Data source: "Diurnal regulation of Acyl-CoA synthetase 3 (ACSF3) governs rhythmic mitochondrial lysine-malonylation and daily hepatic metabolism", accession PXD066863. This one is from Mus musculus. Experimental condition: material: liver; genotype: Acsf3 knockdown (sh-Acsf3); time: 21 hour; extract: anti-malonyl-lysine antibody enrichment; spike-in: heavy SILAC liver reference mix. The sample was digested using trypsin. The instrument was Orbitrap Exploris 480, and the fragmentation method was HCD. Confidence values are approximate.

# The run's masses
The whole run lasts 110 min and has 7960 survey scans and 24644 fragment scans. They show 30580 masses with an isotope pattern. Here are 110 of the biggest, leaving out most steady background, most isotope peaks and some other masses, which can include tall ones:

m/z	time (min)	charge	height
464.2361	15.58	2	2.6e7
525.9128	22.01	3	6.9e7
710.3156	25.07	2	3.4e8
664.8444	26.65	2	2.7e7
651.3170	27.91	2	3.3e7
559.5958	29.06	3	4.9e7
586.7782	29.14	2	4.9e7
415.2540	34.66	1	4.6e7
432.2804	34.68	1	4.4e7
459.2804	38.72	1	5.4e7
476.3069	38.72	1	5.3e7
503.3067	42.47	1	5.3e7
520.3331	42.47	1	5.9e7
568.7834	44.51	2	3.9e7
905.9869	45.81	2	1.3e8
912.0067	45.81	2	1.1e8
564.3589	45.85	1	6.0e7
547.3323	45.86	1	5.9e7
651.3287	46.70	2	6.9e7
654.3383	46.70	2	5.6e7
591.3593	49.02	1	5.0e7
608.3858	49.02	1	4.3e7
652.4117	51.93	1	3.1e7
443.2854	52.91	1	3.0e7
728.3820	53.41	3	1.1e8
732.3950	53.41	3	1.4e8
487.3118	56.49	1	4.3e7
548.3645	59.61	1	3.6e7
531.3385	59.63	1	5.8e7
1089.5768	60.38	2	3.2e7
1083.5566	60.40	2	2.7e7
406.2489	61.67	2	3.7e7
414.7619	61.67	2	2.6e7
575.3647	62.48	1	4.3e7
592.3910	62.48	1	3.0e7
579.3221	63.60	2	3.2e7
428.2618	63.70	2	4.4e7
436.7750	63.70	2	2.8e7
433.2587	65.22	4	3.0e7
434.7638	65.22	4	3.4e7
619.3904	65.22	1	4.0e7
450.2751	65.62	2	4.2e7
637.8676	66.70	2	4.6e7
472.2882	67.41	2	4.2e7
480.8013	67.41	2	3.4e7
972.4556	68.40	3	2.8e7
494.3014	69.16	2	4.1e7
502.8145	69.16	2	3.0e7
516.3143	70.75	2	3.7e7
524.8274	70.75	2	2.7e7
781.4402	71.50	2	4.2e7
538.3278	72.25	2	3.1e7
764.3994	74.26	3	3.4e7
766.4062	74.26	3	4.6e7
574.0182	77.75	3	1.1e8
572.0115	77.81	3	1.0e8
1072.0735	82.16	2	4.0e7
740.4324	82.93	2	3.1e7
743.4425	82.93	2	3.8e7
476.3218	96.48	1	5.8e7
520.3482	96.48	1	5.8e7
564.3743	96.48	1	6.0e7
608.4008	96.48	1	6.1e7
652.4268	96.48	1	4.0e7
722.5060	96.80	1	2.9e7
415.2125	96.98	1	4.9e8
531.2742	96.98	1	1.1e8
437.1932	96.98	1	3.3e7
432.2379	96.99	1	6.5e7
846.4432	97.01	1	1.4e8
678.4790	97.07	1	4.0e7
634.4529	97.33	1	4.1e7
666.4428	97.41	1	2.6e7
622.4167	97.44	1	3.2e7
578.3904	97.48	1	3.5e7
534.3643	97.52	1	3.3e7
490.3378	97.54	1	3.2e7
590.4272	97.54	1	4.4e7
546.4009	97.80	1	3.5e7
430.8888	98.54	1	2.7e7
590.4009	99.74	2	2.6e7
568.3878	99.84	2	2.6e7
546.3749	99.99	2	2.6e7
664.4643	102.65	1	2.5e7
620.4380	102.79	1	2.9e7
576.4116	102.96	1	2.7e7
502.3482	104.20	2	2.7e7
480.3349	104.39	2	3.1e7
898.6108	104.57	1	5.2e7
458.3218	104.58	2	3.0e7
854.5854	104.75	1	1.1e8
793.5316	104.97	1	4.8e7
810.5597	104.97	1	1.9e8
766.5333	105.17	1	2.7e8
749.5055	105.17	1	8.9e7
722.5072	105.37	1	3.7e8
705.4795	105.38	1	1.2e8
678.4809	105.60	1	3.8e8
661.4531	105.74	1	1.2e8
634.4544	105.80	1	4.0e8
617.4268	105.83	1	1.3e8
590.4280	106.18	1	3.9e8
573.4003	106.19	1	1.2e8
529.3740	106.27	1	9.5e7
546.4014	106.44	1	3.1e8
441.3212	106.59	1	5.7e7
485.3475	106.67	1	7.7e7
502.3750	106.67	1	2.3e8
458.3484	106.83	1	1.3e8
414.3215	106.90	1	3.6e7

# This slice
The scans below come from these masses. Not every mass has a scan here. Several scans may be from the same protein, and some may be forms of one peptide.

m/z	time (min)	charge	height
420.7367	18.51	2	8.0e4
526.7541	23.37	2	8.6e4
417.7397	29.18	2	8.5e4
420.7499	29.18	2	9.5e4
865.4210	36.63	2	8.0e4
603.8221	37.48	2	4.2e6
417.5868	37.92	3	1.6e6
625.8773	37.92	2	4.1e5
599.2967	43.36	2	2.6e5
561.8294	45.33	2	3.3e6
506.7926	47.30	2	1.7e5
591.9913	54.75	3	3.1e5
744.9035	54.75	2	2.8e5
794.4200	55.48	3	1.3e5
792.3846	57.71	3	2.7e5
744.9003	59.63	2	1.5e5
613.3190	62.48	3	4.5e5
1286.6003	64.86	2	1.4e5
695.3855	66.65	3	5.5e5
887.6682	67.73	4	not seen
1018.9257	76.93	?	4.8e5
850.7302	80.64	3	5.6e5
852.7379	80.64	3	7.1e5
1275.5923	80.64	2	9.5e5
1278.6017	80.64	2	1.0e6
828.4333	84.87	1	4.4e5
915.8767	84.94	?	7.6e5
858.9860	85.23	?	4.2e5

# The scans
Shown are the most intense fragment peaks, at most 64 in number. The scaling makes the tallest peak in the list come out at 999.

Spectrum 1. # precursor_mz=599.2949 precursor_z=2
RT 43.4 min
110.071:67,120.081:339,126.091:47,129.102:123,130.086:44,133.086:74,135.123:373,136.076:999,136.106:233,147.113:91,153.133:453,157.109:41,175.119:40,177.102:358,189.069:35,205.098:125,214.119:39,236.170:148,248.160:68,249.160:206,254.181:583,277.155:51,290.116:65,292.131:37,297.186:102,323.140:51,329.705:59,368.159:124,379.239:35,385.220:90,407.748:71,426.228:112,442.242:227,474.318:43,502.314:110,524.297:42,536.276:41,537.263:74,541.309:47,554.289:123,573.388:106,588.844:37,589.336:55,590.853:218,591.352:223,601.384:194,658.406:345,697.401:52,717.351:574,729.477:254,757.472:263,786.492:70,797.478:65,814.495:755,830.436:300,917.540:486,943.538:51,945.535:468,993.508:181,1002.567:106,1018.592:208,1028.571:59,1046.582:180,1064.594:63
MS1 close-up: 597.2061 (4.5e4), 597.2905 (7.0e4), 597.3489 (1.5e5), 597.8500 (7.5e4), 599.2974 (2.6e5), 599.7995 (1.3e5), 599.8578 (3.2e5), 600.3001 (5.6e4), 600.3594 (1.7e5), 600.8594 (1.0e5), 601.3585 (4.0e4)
Ranking:
  GFYIYQEGSK[Label:13C(6)] (90%)
Protein: Trifunctional enzyme subunit alpha, mitochondrial (Hadha, Q8BMS1)
Fragment ions:
- y1+, 153.133
- y3+, 297.186
- y4+, 426.228
- y5+, 554.289
- y6+, 717.351
- y7+, 830.436
- y8+, 993.508
- b2+, 205.098
- b3+, 368.159
- y1-H2O+, 135.123
- y1-NH3+, 136.106
- y5-H2O+, 536.276
- y5-NH3+, 537.263
- a2+, 177.102
- imm F, 120.081
- imm Y, 136.076

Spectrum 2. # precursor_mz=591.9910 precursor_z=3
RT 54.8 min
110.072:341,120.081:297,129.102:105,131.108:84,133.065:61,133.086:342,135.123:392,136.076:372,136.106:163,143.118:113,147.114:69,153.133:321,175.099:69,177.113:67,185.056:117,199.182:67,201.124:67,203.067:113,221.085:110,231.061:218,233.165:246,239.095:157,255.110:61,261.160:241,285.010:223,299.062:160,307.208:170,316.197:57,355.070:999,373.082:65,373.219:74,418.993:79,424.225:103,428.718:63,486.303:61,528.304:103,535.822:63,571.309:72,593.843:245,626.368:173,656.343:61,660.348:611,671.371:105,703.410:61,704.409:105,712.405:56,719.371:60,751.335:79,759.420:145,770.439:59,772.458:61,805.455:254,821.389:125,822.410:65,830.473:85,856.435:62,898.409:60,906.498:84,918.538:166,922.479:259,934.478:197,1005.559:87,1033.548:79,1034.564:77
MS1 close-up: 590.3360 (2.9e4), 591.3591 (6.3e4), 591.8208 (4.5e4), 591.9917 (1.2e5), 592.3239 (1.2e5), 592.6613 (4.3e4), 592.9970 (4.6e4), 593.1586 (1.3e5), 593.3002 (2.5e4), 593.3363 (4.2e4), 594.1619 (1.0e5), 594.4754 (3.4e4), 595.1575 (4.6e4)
Ranking:
  DDASK[Label:13C(6)]PVHLTAFLGYK[Label:13C(6)] (99%)
Protein: Large ribosomal subunit protein uL3 (Rpl3, P27659)
Fragment ions:
- y1+, 153.133
- y2+, 316.197
- y3+, 373.219
- y4+, 486.303
- y6+, 704.409
- y7+, 805.455
- y8+, 918.538
- y9++, 528.304
- y11++, 626.368
- y14++, 772.458
- b2+, 231.061
- b7+, 719.371
- b8+, 856.435
- b8++, 428.718
- y1-H2O+, 135.123
- y1-NH3+, 136.106
- a2+, 203.067
- imm H, 110.072
- imm F, 120.081
- imm Y, 136.076

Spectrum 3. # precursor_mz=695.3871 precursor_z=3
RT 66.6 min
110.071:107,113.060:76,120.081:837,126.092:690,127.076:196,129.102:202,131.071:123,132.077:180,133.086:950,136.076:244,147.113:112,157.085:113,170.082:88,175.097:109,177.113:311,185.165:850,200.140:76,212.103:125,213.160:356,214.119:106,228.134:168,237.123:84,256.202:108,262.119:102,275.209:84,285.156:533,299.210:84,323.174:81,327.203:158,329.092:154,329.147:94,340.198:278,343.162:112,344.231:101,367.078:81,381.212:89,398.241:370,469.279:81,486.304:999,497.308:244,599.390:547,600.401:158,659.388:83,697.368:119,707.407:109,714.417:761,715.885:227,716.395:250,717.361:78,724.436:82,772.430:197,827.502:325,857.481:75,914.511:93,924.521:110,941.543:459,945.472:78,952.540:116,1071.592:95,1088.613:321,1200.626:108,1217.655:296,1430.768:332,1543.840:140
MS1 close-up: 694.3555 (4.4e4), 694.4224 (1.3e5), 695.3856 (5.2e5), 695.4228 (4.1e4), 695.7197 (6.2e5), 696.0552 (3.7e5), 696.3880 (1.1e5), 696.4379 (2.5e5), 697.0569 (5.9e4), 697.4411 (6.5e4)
Ranking:
  VLNK[Malonyl]LGGVEFNIDLPNKK (99%)
Protein: Copper transport protein ATOX1 (Atox1, O08997)
Fragment ions:
- y1+, 147.113
- y2+, 275.209
- y4+, 486.304
- y5+, 599.390
- y6+, 714.417
- y7+, 827.502
- y8+, 941.543
- y9+, 1088.613
- y10+, 1217.655
- y13+, 1430.768
- y13++, 715.885
- y14+, 1543.840
- y14++, 772.430
- b2+, 213.160
- b3+, 327.203
- y1-H2O+, 129.102
- y4-NH3+, 469.279
- y8-NH3+, 924.521
- y9-NH3+, 1071.592
- y10-NH3+, 1200.626
- a2+, 185.165
- a3+, 299.210
- internal LN-CO, 200.140
- internal PN, 212.103
- internal GGV, 214.119
- internal LN, 228.134
- internal FN, 262.119
- internal NK[Malonyl], 329.147
- internal PNK, 340.198
- internal NID, 343.162
- imm F, 120.081

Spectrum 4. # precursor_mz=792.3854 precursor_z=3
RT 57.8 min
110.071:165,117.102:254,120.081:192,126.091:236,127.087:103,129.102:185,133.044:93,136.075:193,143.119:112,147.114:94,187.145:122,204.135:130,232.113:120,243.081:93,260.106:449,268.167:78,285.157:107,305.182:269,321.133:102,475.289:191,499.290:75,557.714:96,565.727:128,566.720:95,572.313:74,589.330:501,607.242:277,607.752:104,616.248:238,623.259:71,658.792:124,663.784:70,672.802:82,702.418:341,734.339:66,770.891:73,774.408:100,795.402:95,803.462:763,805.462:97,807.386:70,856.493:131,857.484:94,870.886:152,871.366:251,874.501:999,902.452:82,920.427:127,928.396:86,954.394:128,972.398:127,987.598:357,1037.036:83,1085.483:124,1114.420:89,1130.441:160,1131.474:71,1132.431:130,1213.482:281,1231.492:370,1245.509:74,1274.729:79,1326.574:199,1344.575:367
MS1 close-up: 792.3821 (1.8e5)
Ranking:
  VC[Carbamidomethyl]IDSEHSSDTLLATLNK[Malonyl]TGK (90%)
Protein: Copper transport protein ATOX1 (Atox1, O08997)
Fragment ions:
- y1+, 147.114
- y2+, 204.135
- y3+, 305.182
- b2+, 260.106
- b8+, 928.396
- b10+, 1130.441
- b10++, 565.727
- b11+, 1231.492
- b11++, 616.248
- b12+, 1344.575
- y1-H2O+, 129.102
- b11-H2O+, 1213.482
- b11-H2O++, 607.242
- b12-H2O+, 1326.574
- b12-H2O++, 663.784
- b17-NH3++, 920.427
- a2+, 232.113
- imm H, 110.071
- imm C(cam), 133.044

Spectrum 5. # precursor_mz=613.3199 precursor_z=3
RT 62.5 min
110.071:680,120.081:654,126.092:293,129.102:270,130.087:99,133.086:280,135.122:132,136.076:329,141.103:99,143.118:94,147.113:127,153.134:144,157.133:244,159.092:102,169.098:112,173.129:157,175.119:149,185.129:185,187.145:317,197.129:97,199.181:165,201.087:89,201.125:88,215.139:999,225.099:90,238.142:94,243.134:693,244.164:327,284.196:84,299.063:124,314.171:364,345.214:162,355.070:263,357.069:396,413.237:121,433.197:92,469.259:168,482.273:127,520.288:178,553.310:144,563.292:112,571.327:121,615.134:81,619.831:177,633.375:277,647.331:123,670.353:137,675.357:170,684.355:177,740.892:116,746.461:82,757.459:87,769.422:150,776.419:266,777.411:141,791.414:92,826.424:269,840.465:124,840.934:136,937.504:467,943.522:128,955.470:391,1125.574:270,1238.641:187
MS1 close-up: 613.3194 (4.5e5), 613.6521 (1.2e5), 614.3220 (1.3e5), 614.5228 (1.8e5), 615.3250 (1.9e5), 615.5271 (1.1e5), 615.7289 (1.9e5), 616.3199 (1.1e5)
Ranking:
  LEALELK[Malonyl]EC[Carbamidomethyl]LAHTPK (99%)
Protein: Glutathione S-transferase omega-1 (Gsto1, O09131)
Fragment ions:
- y1+, 147.113
- y2+, 244.164
- y3+, 345.214
- y4+, 482.273
- y5+, 553.310
- y7+, 826.424
- y8+, 955.470
- b2+, 243.134
- b3+, 314.171
- y1-H2O+, 129.102
- y1-NH3+, 130.087
- a2+, 215.139
- imm H, 110.071

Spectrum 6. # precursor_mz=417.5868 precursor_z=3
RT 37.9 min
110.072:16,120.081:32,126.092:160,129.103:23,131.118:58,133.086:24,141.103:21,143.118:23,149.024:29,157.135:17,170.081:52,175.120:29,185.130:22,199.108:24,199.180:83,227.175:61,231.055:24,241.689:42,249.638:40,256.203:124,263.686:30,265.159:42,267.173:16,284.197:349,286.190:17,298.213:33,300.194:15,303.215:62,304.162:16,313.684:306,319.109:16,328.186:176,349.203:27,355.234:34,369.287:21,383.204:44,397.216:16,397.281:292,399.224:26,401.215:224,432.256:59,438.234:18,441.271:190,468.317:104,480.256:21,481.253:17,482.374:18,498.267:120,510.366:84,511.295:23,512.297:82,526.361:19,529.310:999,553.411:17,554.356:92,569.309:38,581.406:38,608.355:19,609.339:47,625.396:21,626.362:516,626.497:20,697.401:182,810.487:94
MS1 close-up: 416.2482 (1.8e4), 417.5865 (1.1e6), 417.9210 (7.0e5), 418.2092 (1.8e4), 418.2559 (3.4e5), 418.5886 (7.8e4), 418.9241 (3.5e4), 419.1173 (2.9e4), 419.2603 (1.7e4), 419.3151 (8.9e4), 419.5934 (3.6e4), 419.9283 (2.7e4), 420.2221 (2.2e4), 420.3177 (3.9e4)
Ranking:
  IK[Malonyl]IIAPPERK (99%)
Protein: Actin, cytoplasmic 2 (Actg1, P63260) (or a close relative)
Fragment ions:
- y2+, 303.215
- y3+, 432.256
- y4+, 529.310
- y4++, 265.159
- y5+, 626.362
- y5++, 313.684
- y6+, 697.401
- y6++, 349.203
- y7+, 810.487
- b2+, 328.186
- b3+, 441.271
- b4+, 554.356
- b5+, 625.396
- y1-H2O+, 129.103
- y2-NH3+, 286.190
- y4-H2O+, 511.295
- y5-NH3+, 609.339
- a2+, 300.194
- a4+, 526.361
- internal IA-CO, 157.135
- internal IA, 185.130
- internal II-CO, 199.180
- internal II, 227.175
- internal IIA, 298.213
- internal PER, 383.204
- internal PPER, 480.256

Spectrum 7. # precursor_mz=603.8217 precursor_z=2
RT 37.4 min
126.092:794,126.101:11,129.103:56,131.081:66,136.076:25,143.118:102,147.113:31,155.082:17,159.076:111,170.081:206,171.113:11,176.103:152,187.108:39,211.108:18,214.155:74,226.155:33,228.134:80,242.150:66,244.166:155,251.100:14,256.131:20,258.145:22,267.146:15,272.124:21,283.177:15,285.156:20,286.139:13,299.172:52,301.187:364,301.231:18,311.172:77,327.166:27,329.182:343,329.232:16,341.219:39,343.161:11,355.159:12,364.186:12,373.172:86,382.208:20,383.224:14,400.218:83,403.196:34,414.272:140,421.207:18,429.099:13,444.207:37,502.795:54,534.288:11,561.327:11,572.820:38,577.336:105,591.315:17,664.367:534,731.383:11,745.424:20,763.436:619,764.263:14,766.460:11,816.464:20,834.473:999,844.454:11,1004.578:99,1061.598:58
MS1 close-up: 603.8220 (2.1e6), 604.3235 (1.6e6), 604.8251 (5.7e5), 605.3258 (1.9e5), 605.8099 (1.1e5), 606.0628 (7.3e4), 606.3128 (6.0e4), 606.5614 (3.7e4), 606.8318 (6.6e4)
Ranking:
  TGK[Malonyl]AVSYLGPK (99%)
Protein: Copper transport protein ATOX1 (Atox1, O08997)
Fragment ions:
- y1+, 147.113
- y2+, 244.166
- y3+, 301.187
- y4+, 414.272
- y5+, 577.336
- y6+, 664.367
- y7+, 763.436
- y8+, 834.473
- b2+, 159.076
- b3+, 373.172
- b4+, 444.207
- y1-H2O+, 129.103
- y2-H2O+, 226.155
- y3-H2O+, 283.177
- y7-H2O+, 745.424
- y8-H2O+, 816.464
- b3-H2O+, 355.159
- a2+, 131.081
- internal AV-CO, 143.118
- internal GP, 155.082
- internal AV, 171.113
- internal VS, 187.108
- internal AVS, 258.145
- internal GK[Malonyl], 272.124
- internal K[Malonyl]A, 286.139
- internal GK[Malonyl]A, 343.161
- internal SYL, 364.186
- internal AVSY, 421.207
- imm Y, 136.076

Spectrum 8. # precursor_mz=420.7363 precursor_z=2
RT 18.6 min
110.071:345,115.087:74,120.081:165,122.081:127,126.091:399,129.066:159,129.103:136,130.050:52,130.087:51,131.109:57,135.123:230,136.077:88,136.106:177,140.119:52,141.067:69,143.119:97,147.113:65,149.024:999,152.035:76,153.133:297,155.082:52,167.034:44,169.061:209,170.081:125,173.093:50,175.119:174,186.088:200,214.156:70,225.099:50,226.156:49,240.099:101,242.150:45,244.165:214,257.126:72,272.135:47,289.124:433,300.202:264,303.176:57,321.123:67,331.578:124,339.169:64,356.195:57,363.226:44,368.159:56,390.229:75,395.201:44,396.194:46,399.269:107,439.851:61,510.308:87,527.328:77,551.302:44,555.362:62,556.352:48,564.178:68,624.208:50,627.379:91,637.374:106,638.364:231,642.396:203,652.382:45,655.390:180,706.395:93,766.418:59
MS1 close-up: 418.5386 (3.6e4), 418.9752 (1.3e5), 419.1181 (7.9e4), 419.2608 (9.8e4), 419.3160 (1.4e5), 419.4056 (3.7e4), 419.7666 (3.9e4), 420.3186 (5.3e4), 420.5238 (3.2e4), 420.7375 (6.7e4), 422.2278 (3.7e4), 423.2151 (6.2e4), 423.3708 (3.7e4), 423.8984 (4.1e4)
Ranking:
  GQQQVFK[Label:13C(6)] (99%)
Protein: Trifunctional enzyme subunit alpha, mitochondrial (Hadha, Q8BMS1)
Fragment ions:
- y1+, 153.133
- y2+, 300.202
- y3+, 399.269
- y4+, 527.328
- y5+, 655.390
- b2+, 186.088
- y1-H2O+, 135.123
- y1-NH3+, 136.106
- y4-NH3+, 510.308
- y5-NH3+, 638.364
- y6-NH3+, 766.418
- b2-NH3+, 169.061
- internal QQV, 356.195
- imm F, 120.081

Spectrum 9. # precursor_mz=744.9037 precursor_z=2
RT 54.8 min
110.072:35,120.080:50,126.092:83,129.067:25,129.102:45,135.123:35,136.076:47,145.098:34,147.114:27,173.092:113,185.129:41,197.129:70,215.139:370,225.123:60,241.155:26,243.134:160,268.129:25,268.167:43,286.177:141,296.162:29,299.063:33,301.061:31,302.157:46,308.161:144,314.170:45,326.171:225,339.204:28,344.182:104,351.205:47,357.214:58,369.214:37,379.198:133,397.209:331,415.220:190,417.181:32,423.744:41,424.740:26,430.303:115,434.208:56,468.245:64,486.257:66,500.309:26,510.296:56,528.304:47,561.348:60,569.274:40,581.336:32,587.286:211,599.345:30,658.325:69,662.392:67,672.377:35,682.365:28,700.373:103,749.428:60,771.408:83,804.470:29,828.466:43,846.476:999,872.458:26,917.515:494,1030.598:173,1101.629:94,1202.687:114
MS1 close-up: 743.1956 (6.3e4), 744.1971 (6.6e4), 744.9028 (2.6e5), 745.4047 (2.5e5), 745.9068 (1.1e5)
Ranking:
  EITALAPSTMK[Malonyl]IK (98%)
Protein: Actin, cytoplasmic 2 (Actg1, P63260) (or a close relative)
Fragment ions:
- y1+, 147.114
- y6++, 397.209
- b2+, 243.134
- b3+, 344.182
- b4+, 415.220
- b5+, 528.304
- b6+, 599.345
- y1-H2O+, 129.102
- y7-H2O+, 872.458
- b2-H2O+, 225.123
- b3-H2O+, 326.171
- b5-H2O+, 510.296
- b6-H2O+, 581.336
- a2+, 215.139
- a5+, 500.309
- internal ITA-H2O, 268.167
- internal ITA, 286.177
- internal TALA, 357.214
- internal LAPS, 369.214
- internal PSTM, 417.181

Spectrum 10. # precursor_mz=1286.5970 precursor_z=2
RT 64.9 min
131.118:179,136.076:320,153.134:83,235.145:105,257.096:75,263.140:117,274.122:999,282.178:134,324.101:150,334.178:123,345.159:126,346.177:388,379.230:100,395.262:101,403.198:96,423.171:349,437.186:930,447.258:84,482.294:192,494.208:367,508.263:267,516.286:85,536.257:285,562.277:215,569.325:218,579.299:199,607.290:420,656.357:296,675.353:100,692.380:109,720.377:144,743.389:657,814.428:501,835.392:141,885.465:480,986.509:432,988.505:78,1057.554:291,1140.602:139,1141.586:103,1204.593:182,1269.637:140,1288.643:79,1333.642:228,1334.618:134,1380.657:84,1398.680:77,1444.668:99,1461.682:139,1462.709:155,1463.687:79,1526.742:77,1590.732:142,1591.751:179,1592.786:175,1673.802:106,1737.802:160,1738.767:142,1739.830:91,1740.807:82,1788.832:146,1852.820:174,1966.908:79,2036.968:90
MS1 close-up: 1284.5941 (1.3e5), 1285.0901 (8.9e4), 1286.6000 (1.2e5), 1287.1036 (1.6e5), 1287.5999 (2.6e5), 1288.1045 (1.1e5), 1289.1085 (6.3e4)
Ranking:
  LC[Carbamidomethyl]YVALDFEQEM[Oxidation]ATAASSSSLEK[Label:13C(6)] (99%)
Protein: Actin, cytoplasmic 2 (Actg1, P63260) (or a close relative)
Fragment ions:
- y1+, 153.134
- y2+, 282.178
- y3+, 395.262
- y4+, 482.294
- y5+, 569.325
- y6+, 656.357
- y7+, 743.389
- y8+, 814.428
- y9+, 885.465
- y10+, 986.509
- y11+, 1057.554
- y12+, 1204.593
- y13+, 1333.642
- y14+, 1461.682
- y15+, 1590.732
- y16+, 1737.802
- y17+, 1852.820
- y19+, 2036.968
- b2+, 274.122
- b3+, 437.186
- b4+, 536.257
- b5+, 607.290
- b6+, 720.377
- b7+, 835.392
- y13-CH4SO+, 1269.637
- y14-NH3+, 1444.668
- y15-CH4SO+, 1526.742
- y16-CH4SO+, 1673.802
- y17-CH4SO+, 1788.832
- a4+, 508.263
- a5+, 579.299
- a6+, 692.380
- internal YV-CO, 235.145
- internal YV, 263.140
- internal C[Carbamidomethyl]Y, 324.101
- internal YVA, 334.178
- internal C[Carbamidomethyl]YV, 423.171
- internal YVAL, 447.258
- internal C[Carbamidomethyl]YVA, 494.208
- imm Y, 136.076

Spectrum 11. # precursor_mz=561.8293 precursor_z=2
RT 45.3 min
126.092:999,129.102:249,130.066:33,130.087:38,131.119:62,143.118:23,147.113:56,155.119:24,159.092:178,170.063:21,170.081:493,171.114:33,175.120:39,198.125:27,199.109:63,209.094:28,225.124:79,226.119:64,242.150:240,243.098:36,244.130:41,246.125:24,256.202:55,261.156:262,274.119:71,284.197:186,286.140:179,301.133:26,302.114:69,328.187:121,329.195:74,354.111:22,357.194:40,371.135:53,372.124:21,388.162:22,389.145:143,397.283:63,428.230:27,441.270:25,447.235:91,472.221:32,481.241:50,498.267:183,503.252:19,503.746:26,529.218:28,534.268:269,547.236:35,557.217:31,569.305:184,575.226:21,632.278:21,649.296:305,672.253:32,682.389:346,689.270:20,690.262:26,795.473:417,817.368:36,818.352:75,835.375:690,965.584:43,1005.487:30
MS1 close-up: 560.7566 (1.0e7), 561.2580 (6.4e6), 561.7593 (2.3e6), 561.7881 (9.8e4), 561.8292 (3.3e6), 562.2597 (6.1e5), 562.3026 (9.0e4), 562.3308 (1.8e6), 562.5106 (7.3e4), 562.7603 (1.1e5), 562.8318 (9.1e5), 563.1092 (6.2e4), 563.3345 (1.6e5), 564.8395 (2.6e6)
Against scan 6, this peptide measures about 128.09 Da lighter. The peaks in common include scan 6's b2+ and b3+. Shifted by that mass: that scan's y2+ to 175.120 (y1+ here), y5+ to 498.267 (y4+ here), y6+ to 569.305 (y5+ here), y7+ to 682.389 (y6+ here).
Ranking:
  IK[Malonyl]IIAPPER (99%)
Protein: Actin, cytoplasmic 2 (Actg1, P63260) (or a close relative)
Fragment ions:
- y1+, 175.120
- y4+, 498.267
- y5+, 569.305
- y6+, 682.389
- y7+, 795.473
- b2+, 328.187
- b3+, 441.270
- y4-NH3+, 481.241

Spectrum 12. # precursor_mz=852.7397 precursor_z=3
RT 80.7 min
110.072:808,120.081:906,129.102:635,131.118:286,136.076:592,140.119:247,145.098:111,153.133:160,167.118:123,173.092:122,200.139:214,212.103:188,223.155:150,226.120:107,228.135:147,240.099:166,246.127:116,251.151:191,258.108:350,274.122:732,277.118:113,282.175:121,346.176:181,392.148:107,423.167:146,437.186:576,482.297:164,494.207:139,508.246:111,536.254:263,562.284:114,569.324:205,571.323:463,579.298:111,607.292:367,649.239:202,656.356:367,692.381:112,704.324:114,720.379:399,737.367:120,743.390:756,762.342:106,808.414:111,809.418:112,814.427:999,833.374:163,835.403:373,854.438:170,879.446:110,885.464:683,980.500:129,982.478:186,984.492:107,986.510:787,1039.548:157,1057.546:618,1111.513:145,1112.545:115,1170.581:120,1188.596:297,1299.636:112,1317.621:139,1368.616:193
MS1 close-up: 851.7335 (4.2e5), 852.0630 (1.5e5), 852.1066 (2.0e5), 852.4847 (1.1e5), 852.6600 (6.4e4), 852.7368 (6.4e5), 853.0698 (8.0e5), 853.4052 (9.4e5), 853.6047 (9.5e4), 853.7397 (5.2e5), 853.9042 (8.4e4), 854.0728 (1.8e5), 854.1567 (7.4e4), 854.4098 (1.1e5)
Compared with scan 10, this peptide measures about 15.98 Da lighter. The peaks in common include scan 10's y4+, y5+, y6+, y7+, y8+, y9+, y10+ and y11+. Shifted by that mass: that scan's y12+ to 1188.596.
Ranking:
  LC[Carbamidomethyl]YVALDFEQEMATAASSSSLEK[Label:13C(6)] (99%)
Protein: Actin, cytoplasmic 2 (Actg1, P63260) (or a close relative)
Fragment ions:
- y1+, 153.133
- y2+, 282.175
- y4+, 482.297
- y5+, 569.324
- y6+, 656.356
- y7+, 743.390
- y8+, 814.427
- y9+, 885.464
- y10+, 986.510
- y11+, 1057.546
- y12+, 1188.596
- y13+, 1317.621
- b2+, 274.122
- b3+, 437.186
- b4+, 536.254
- b5+, 607.292
- b6+, 720.379
- b7+, 835.403
- b8+, 982.478
- b9+, 1111.513
- b11+, 1368.616
- y12-H2O+, 1170.581
- a2+, 246.127
- a5+, 579.298
- a6+, 692.381
- internal AT-CO, 145.098
- internal AT, 173.092
- internal EQ-H2O, 240.099
- internal EQ, 258.108
- internal FE, 277.118
- internal DFE, 392.148
- internal C[Carbamidomethyl]YV, 423.167
- internal C[Carbamidomethyl]YVA, 494.207
- imm F, 120.081
- imm Y, 136.076

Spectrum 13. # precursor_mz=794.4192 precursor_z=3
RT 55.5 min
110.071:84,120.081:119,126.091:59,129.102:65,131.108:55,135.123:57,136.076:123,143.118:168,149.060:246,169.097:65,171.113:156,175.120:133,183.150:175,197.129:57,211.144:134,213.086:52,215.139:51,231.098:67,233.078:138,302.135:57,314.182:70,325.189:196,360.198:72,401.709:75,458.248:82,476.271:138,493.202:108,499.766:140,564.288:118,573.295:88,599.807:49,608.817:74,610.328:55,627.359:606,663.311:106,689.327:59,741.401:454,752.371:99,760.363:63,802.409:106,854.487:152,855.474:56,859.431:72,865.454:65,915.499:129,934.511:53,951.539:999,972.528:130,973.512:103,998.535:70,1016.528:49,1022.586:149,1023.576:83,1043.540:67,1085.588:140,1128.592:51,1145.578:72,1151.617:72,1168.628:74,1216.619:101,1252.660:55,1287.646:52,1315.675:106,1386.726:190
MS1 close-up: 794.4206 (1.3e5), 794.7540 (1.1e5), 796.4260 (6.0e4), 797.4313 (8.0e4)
Ranking:
  VAPEEHPVLLTEAPLNPK[Malonyl]ANR (99%)
Protein: Actin, cytoplasmic 2 (Actg1, P63260) (or a close relative)
Fragment ions:
- y1+, 175.120
- y3+, 360.198
- b2+, 171.113
- b6+, 663.311
- b7+, 760.363
- b8+, 859.431
- b9+, 972.528
- b10+, 1085.588
- b12+, 1315.675
- b13+, 1386.726
- b11-H2O+, 1168.628
- a2+, 143.118
- imm H, 110.071

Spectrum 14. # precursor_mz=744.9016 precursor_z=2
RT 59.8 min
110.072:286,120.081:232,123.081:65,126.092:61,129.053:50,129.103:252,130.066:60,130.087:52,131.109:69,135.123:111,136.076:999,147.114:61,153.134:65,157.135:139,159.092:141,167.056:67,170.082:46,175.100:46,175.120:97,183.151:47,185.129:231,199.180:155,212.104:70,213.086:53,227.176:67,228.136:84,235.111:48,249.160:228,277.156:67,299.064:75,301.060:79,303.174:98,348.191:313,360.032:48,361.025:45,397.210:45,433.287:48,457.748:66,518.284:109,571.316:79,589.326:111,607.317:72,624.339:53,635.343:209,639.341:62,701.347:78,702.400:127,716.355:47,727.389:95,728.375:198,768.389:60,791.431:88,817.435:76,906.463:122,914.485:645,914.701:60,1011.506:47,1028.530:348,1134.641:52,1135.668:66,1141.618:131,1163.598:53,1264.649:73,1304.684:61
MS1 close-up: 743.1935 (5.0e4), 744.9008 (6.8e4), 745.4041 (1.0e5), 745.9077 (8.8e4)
Ranking:
  LAYINPDLALEEK (99%)
Protein: Stress-induced-phosphoprotein 1 (Stip1, Q60864)
Fragment ions:
- y1+, 147.114
- y4+, 518.284
- y5+, 589.326
- y6+, 702.400
- y7+, 817.435
- y8+, 914.485
- y8++, 457.748
- y9+, 1028.530
- y10+, 1141.618
- y10++, 571.316
- y11+, 1304.684
- b2+, 185.129
- b3+, 348.191
- y1-H2O+, 129.103
- y1-NH3+, 130.087
- y9-NH3+, 1011.506
- a2+, 157.135
- internal NP, 212.104
- internal PD, 213.086
- internal IN, 228.136
- internal AY, 235.111
- internal YI-CO, 249.160
- internal YI, 277.156
- internal PDLA, 397.210
- internal PDLALE, 639.341
- imm Y, 136.076

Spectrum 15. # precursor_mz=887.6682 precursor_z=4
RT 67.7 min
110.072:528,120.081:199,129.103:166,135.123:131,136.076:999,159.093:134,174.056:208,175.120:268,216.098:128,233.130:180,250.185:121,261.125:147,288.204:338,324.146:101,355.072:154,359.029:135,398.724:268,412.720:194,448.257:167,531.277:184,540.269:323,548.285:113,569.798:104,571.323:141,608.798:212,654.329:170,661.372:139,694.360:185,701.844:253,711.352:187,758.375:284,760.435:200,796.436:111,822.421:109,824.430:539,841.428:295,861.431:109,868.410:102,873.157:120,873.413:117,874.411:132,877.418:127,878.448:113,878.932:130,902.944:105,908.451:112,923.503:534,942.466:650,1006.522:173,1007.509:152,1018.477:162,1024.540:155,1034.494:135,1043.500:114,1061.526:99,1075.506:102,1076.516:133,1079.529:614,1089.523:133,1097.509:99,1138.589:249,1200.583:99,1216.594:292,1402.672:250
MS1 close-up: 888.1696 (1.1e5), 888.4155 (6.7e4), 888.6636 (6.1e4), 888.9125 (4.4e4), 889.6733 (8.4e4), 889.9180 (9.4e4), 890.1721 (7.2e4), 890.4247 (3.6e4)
Ranking:
  YPIEHGIVTNWDDM[Oxidation]EK[Malonyl]IWHHTFYNELR picked at isotope +2 (35%)
Protein: Actin, cytoplasmic 2 (Actg1, P63260) (or a close relative), if the peptide is right
Fragment ions:
- y1+, 175.120
- y2+, 288.204
- y5+, 694.360
- y6+, 841.428
- y7+, 942.466
- y8+, 1079.529
- y8++, 540.269
- y9+, 1216.594
- y9++, 608.798
- y10+, 1402.672
- y10++, 701.844
- y11++, 758.375
- b2+, 261.125
- y8-H2O+, 1061.526
- a2+, 233.130
- internal TN, 216.098
- internal WH, 324.146
- imm H, 110.072
- imm F, 120.081
- imm Y, 136.076
- imm W, 159.093

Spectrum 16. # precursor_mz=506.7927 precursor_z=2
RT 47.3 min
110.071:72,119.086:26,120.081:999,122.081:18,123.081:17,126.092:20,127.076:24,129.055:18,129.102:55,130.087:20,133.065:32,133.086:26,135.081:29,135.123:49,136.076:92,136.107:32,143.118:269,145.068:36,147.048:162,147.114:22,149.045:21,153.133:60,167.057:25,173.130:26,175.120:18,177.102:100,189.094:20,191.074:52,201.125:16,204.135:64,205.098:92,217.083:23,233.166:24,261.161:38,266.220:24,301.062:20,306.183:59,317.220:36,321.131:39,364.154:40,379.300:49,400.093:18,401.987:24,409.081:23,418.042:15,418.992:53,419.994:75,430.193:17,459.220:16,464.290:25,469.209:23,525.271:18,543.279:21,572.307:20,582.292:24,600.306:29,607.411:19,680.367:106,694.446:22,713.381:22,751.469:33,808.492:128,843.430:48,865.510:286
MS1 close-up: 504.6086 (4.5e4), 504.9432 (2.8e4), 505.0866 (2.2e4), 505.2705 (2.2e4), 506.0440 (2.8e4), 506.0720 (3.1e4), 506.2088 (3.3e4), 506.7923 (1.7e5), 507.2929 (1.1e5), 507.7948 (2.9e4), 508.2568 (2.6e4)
Ranking:
  FGGGSVELLK[Label:13C(6)] (99%)
Protein: Trifunctional enzyme subunit alpha, mitochondrial (Hadha, Q8BMS1)
Fragment ions:
- y1+, 153.133
- y2+, 266.220
- y3+, 379.300
- y5+, 607.411
- y6+, 694.446
- y7+, 751.469
- y8+, 808.492
- y9+, 865.510
- b2+, 205.098
- y1-H2O+, 135.123
- y1-NH3+, 136.107
- a2+, 177.102
- imm F, 120.081

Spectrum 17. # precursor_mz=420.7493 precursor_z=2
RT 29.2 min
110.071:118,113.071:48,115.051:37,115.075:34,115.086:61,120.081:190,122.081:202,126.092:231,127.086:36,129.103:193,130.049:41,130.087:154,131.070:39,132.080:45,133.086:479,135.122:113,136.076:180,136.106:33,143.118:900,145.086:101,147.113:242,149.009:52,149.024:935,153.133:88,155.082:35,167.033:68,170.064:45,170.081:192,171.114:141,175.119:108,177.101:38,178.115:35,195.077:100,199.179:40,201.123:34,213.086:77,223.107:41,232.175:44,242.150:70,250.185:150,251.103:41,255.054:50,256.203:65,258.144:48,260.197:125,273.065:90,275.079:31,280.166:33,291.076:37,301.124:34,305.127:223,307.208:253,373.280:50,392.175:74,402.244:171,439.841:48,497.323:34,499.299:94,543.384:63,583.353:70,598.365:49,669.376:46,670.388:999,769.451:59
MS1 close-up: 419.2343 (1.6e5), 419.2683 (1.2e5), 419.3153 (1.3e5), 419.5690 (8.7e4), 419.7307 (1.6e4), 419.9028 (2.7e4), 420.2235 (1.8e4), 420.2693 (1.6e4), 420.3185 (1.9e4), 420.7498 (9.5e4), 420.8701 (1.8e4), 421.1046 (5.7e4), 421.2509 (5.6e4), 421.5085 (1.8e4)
Ranking:
  AVSYLGPK[Label:13C(6)] (99%)
Protein: Copper transport protein ATOX1 (Atox1, O08997)
Fragment ions:
- y1+, 153.133
- y2+, 250.185
- y3+, 307.208
- y5+, 583.353
- y6+, 670.388
- y7+, 769.451
- b2+, 171.114
- b3+, 258.144
- y1-H2O+, 135.122
- y1-NH3+, 136.106
- y2-H2O+, 232.175
- a2+, 143.118
- imm Y, 136.076

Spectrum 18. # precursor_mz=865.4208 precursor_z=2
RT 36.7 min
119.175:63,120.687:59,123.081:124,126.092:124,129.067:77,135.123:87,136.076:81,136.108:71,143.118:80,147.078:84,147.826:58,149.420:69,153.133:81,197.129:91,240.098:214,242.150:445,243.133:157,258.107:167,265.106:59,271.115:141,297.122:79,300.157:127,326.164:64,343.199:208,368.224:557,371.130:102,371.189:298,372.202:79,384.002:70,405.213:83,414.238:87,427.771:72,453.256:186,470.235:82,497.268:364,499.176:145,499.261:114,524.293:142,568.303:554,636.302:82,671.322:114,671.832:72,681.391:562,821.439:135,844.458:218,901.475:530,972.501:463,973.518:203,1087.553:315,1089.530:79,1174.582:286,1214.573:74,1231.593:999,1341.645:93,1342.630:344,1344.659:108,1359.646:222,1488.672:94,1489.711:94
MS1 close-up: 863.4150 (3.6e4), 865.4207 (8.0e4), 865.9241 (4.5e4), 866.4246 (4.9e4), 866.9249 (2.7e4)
Ranking:
  AGLEQGSDAGYLAESQK[Label:13C(6)] (99%)
Protein: Trifunctional enzyme subunit alpha, mitochondrial (Hadha, Q8BMS1)
Fragment ions:
- y1+, 153.133
- y3+, 368.224
- y4+, 497.268
- y5+, 568.303
- y6+, 681.391
- y7+, 844.458
- y8+, 901.475
- y9+, 972.501
- y10+, 1087.553
- y11+, 1174.582
- y12+, 1231.593
- y13+, 1359.646
- y14+, 1488.672
- b2+, 129.067
- b3+, 242.150
- b4+, 371.189
- y1-H2O+, 135.123
- y1-NH3+, 136.108
- y12-NH3+, 1214.573
- y13-H2O+, 1341.645
- y13-NH3+, 1342.630
- y13-H2O++, 671.322
- a4+, 343.199
- internal EQ-H2O, 240.098
- internal LE, 243.133
- internal EQ, 258.107
- internal GLE, 300.157
- internal AGYL, 405.213
- imm Y, 136.076

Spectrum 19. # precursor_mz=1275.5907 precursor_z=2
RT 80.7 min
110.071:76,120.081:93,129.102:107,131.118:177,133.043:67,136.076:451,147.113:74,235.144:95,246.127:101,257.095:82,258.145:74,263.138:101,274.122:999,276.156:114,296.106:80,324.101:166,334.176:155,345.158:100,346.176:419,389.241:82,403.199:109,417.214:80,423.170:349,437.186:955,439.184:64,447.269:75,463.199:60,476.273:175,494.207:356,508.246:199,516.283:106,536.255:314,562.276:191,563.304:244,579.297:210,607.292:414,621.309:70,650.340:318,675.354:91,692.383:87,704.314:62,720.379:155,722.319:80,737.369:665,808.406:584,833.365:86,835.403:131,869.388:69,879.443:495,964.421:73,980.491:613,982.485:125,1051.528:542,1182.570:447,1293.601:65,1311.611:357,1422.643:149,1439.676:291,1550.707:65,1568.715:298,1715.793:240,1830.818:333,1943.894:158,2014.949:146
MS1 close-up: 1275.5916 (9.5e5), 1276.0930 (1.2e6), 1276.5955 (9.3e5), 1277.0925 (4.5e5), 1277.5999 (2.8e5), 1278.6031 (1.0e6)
Compared with scan 12, this peptide measures about 6.03 Da lighter. Shared peaks include scan 12's b2+, b3+, b4+, b5+, b6+ and b7+. Shifted by that mass: that scan's y4+ to 476.273, y5+ to 563.304, y6+ to 650.340, y7+ to 737.369, y8+ to 808.406.
Ranking:
  LC[Carbamidomethyl]YVALDFEQEMATAASSSSLEK (99%)
Protein: Actin, cytoplasmic 2 (Actg1, P63260) (or a close relative)
Fragment ions:
- y1+, 147.113
- y2+, 276.156
- y3+, 389.241
- y4+, 476.273
- y5+, 563.304
- y6+, 650.340
- y7+, 737.369
- y8+, 808.406
- y9+, 879.443
- y10+, 980.491
- y11+, 1051.528
- y12+, 1182.570
- y13+, 1311.611
- y14+, 1439.676
- y15+, 1568.715
- y16+, 1715.793
- y17+, 1830.818
- y18+, 1943.894
- y19+, 2014.949
- b2+, 274.122
- b3+, 437.186
- b4+, 536.255
- b5+, 607.292
- b6+, 720.379
- b7+, 835.403
- y1-H2O+, 129.102
- y2-H2O+, 258.145
- y13-H2O+, 1293.601
- y14-NH3+, 1422.643
- y15-H2O+, 1550.707
- a2+, 246.127
- a5+, 579.297
- a6+, 692.383
- internal YV-CO, 235.144
- internal YV, 263.138
- internal C[Carbamidomethyl]Y-CO, 296.106
- internal C[Carbamidomethyl]Y, 324.101
- internal YVA, 334.176
- internal C[Carbamidomethyl]YV, 423.170
- internal C[Carbamidomethyl]YVA, 494.207
- imm F, 120.081
- imm C(cam), 133.043
- imm Y, 136.076

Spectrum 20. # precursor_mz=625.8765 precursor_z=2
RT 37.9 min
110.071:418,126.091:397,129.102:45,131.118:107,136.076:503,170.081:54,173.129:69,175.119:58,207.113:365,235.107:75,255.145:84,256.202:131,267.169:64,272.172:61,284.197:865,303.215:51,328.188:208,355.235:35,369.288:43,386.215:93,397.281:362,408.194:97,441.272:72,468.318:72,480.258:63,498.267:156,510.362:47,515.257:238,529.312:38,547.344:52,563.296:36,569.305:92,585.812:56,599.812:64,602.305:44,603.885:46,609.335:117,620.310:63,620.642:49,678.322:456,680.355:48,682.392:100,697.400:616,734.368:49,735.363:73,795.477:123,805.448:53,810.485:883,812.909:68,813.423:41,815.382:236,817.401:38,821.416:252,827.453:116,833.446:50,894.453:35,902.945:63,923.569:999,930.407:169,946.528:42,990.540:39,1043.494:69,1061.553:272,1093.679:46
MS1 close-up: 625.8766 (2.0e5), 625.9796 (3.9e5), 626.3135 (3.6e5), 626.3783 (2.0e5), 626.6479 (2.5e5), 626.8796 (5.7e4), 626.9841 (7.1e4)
The same neutral mass as scan 6, in a different charge state and at about the same time. Shared peaks include scan 6's b2+, b3+, y2+, y4+, y6+ and y7+.
Ranking:
  IK[Malonyl]IIAPPERK (95%)
Protein: Actin, cytoplasmic 2 (Actg1, P63260) (or a close relative)
Fragment ions:
- y2+, 303.215
- y4+, 529.312
- y6+, 697.400
- y7+, 810.485
- y8+, 923.569
- b2+, 328.188
- b3+, 441.272
- y1-H2O+, 129.102
- y5-NH3+, 609.335
- internal PPER, 480.258

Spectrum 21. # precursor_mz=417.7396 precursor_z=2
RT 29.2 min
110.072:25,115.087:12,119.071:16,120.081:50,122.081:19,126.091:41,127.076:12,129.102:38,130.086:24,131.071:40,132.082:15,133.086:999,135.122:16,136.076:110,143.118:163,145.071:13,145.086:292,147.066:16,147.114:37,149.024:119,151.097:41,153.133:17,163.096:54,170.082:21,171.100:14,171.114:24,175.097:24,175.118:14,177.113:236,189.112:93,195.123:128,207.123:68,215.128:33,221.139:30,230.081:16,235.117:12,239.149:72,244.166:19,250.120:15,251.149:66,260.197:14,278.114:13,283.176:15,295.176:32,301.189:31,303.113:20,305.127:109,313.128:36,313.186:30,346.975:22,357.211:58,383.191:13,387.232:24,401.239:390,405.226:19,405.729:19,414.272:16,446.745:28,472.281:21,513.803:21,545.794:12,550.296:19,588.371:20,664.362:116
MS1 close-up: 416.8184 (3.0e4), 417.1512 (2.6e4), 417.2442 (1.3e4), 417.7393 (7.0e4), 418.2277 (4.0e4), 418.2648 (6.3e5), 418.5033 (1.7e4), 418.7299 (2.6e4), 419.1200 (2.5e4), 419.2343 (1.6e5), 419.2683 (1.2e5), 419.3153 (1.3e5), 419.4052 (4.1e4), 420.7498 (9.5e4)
Compared with scan 17, this peptide measures about 6.02 Da lighter. The peaks in common include that scan's b2+. Moved by the same mass: that scan's y1+ to 147.114, y2+ to 244.166, y3+ to 301.189, y6+ to 664.362.
Ranking:
  AVSYLGPK (90%)
Protein: Copper transport protein ATOX1 (Atox1, O08997)
Fragment ions:
- y1+, 147.114
- y2+, 244.166
- y3+, 301.189
- y4+, 414.272
- y6+, 664.362
- b2+, 171.114
- y1-H2O+, 129.102
- y1-NH3+, 130.086
- y3-H2O+, 283.176
- a2+, 143.118
- imm Y, 136.076

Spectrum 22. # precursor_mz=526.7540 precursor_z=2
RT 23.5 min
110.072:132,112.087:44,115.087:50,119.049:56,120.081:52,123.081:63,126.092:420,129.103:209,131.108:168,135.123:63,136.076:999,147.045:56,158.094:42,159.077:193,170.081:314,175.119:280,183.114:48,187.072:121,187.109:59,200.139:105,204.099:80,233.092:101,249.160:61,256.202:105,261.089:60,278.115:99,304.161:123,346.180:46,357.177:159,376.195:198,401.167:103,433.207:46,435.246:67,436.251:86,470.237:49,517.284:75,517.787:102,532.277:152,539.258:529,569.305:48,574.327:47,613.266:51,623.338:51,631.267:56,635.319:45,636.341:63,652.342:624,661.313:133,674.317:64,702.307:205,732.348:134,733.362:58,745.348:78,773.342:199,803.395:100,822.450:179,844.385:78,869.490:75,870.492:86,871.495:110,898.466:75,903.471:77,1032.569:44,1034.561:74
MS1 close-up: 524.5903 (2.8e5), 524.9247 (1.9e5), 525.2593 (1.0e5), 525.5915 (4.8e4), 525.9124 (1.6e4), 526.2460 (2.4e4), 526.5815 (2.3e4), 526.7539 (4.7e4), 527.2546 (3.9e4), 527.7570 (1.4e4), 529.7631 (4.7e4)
Ranking:
  DAK[Malonyl]LYSNR (98%)
Protein: Stress-induced-phosphoprotein 1 (Stip1, Q60864)
Fragment ions:
- y1+, 175.119
- y3+, 376.195
- y4+, 539.258
- y5+, 652.342
- b2+, 187.072
- b3+, 401.167
- y1-NH3+, 158.094
- y5-NH3+, 635.319
- a2+, 159.077
- imm R-NH3, 112.087
- imm Y, 136.076

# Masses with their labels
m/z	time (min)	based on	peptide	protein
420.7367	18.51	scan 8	GQQQVFK[Label:13C(6)]	Hadha
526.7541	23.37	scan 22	DAK[Malonyl]LYSNR	Stip1
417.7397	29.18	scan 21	AVSYLGPK	Atox1
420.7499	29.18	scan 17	AVSYLGPK[Label:13C(6)]	Atox1
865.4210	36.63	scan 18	AGLEQGSDAGYLAESQK[Label:13C(6)]	Hadha
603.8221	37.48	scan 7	TGK[Malonyl]AVSYLGPK	Atox1
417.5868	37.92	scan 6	IK[Malonyl]IIAPPERK	Actg1 (or a close relative)
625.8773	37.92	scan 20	IK[Malonyl]IIAPPERK	Actg1 (or a close relative)
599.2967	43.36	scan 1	GFYIYQEGSK[Label:13C(6)]	Hadha
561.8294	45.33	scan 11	IK[Malonyl]IIAPPER	Actg1 (or a close relative)
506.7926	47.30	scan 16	FGGGSVELLK[Label:13C(6)]	Hadha
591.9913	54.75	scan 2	DDASK[Label:13C(6)]PVHLTAFLGYK[Label:13C(6)]	Rpl3
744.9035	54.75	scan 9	EITALAPSTMK[Malonyl]IK	Actg1 (or a close relative)
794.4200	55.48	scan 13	VAPEEHPVLLTEAPLNPK[Malonyl]ANR	Actg1 (or a close relative)
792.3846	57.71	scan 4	VC[Carbamidomethyl]IDSEHSSDTLLATLNK[Malonyl]TGK	Atox1
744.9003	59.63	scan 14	LAYINPDLALEEK	Stip1
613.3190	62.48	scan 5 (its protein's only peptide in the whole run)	LEALELK[Malonyl]EC[Carbamidomethyl]LAHTPK	Gsto1 (rests on one peptide)
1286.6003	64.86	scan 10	LC[Carbamidomethyl]YVALDFEQEM[Oxidation]ATAASSSSLEK[Label:13C(6)]	Actg1 (or a close relative)
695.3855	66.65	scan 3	VLNK[Malonyl]LGGVEFNIDLPNKK	Atox1
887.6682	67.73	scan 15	YPIEHGIVTNWDDM[Oxidation]EK[Malonyl]IWHHTFYNELR picked at isotope +2 (only a guess)	Actg1 (or a close relative), if the peptide is right
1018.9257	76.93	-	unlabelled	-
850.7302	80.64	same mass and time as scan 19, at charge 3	LC[Carbamidomethyl]YVALDFEQEMATAASSSSLEK	Actg1 (or a close relative)
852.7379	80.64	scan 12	LC[Carbamidomethyl]YVALDFEQEMATAASSSSLEK[Label:13C(6)]	Actg1 (or a close relative)
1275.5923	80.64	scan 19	LC[Carbamidomethyl]YVALDFEQEMATAASSSSLEK	Actg1 (or a close relative)
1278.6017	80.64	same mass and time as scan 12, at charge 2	LC[Carbamidomethyl]YVALDFEQEMATAASSSSLEK[Label:13C(6)]	Actg1 (or a close relative)
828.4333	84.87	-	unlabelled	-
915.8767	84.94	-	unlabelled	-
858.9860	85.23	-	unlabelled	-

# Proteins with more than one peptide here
- Scans 1, 8, 16 and 18: 4 peptides of Trifunctional enzyme subunit alpha, mitochondrial (Hadha, Q8BMS1). These scans cover residues 310-326, 400-406, 611-620 and 635-644 of its 763 residues.
- Scans 3, 4, 7, 17 and 21: 4 peptides of Copper transport protein ATOX1 (Atox1, O08997). These scans cover residues 22-68 of its 68 residues.
- Scans 6, 9, 10, 11, 12, 13, 19 and 20: 5 peptides of Actin, cytoplasmic 2 (Actg1, P63260). These scans cover residues 96-116, 216-238 and 316-336 of its 375 residues. Each could also come from a close relative. Scan 15 may belong here too.
- Scans 14 and 22: 2 peptides of Stress-induced-phosphoprotein 1 (Stip1, Q60864). These scans cover residues 352-364 and 393-400 of its 543 residues.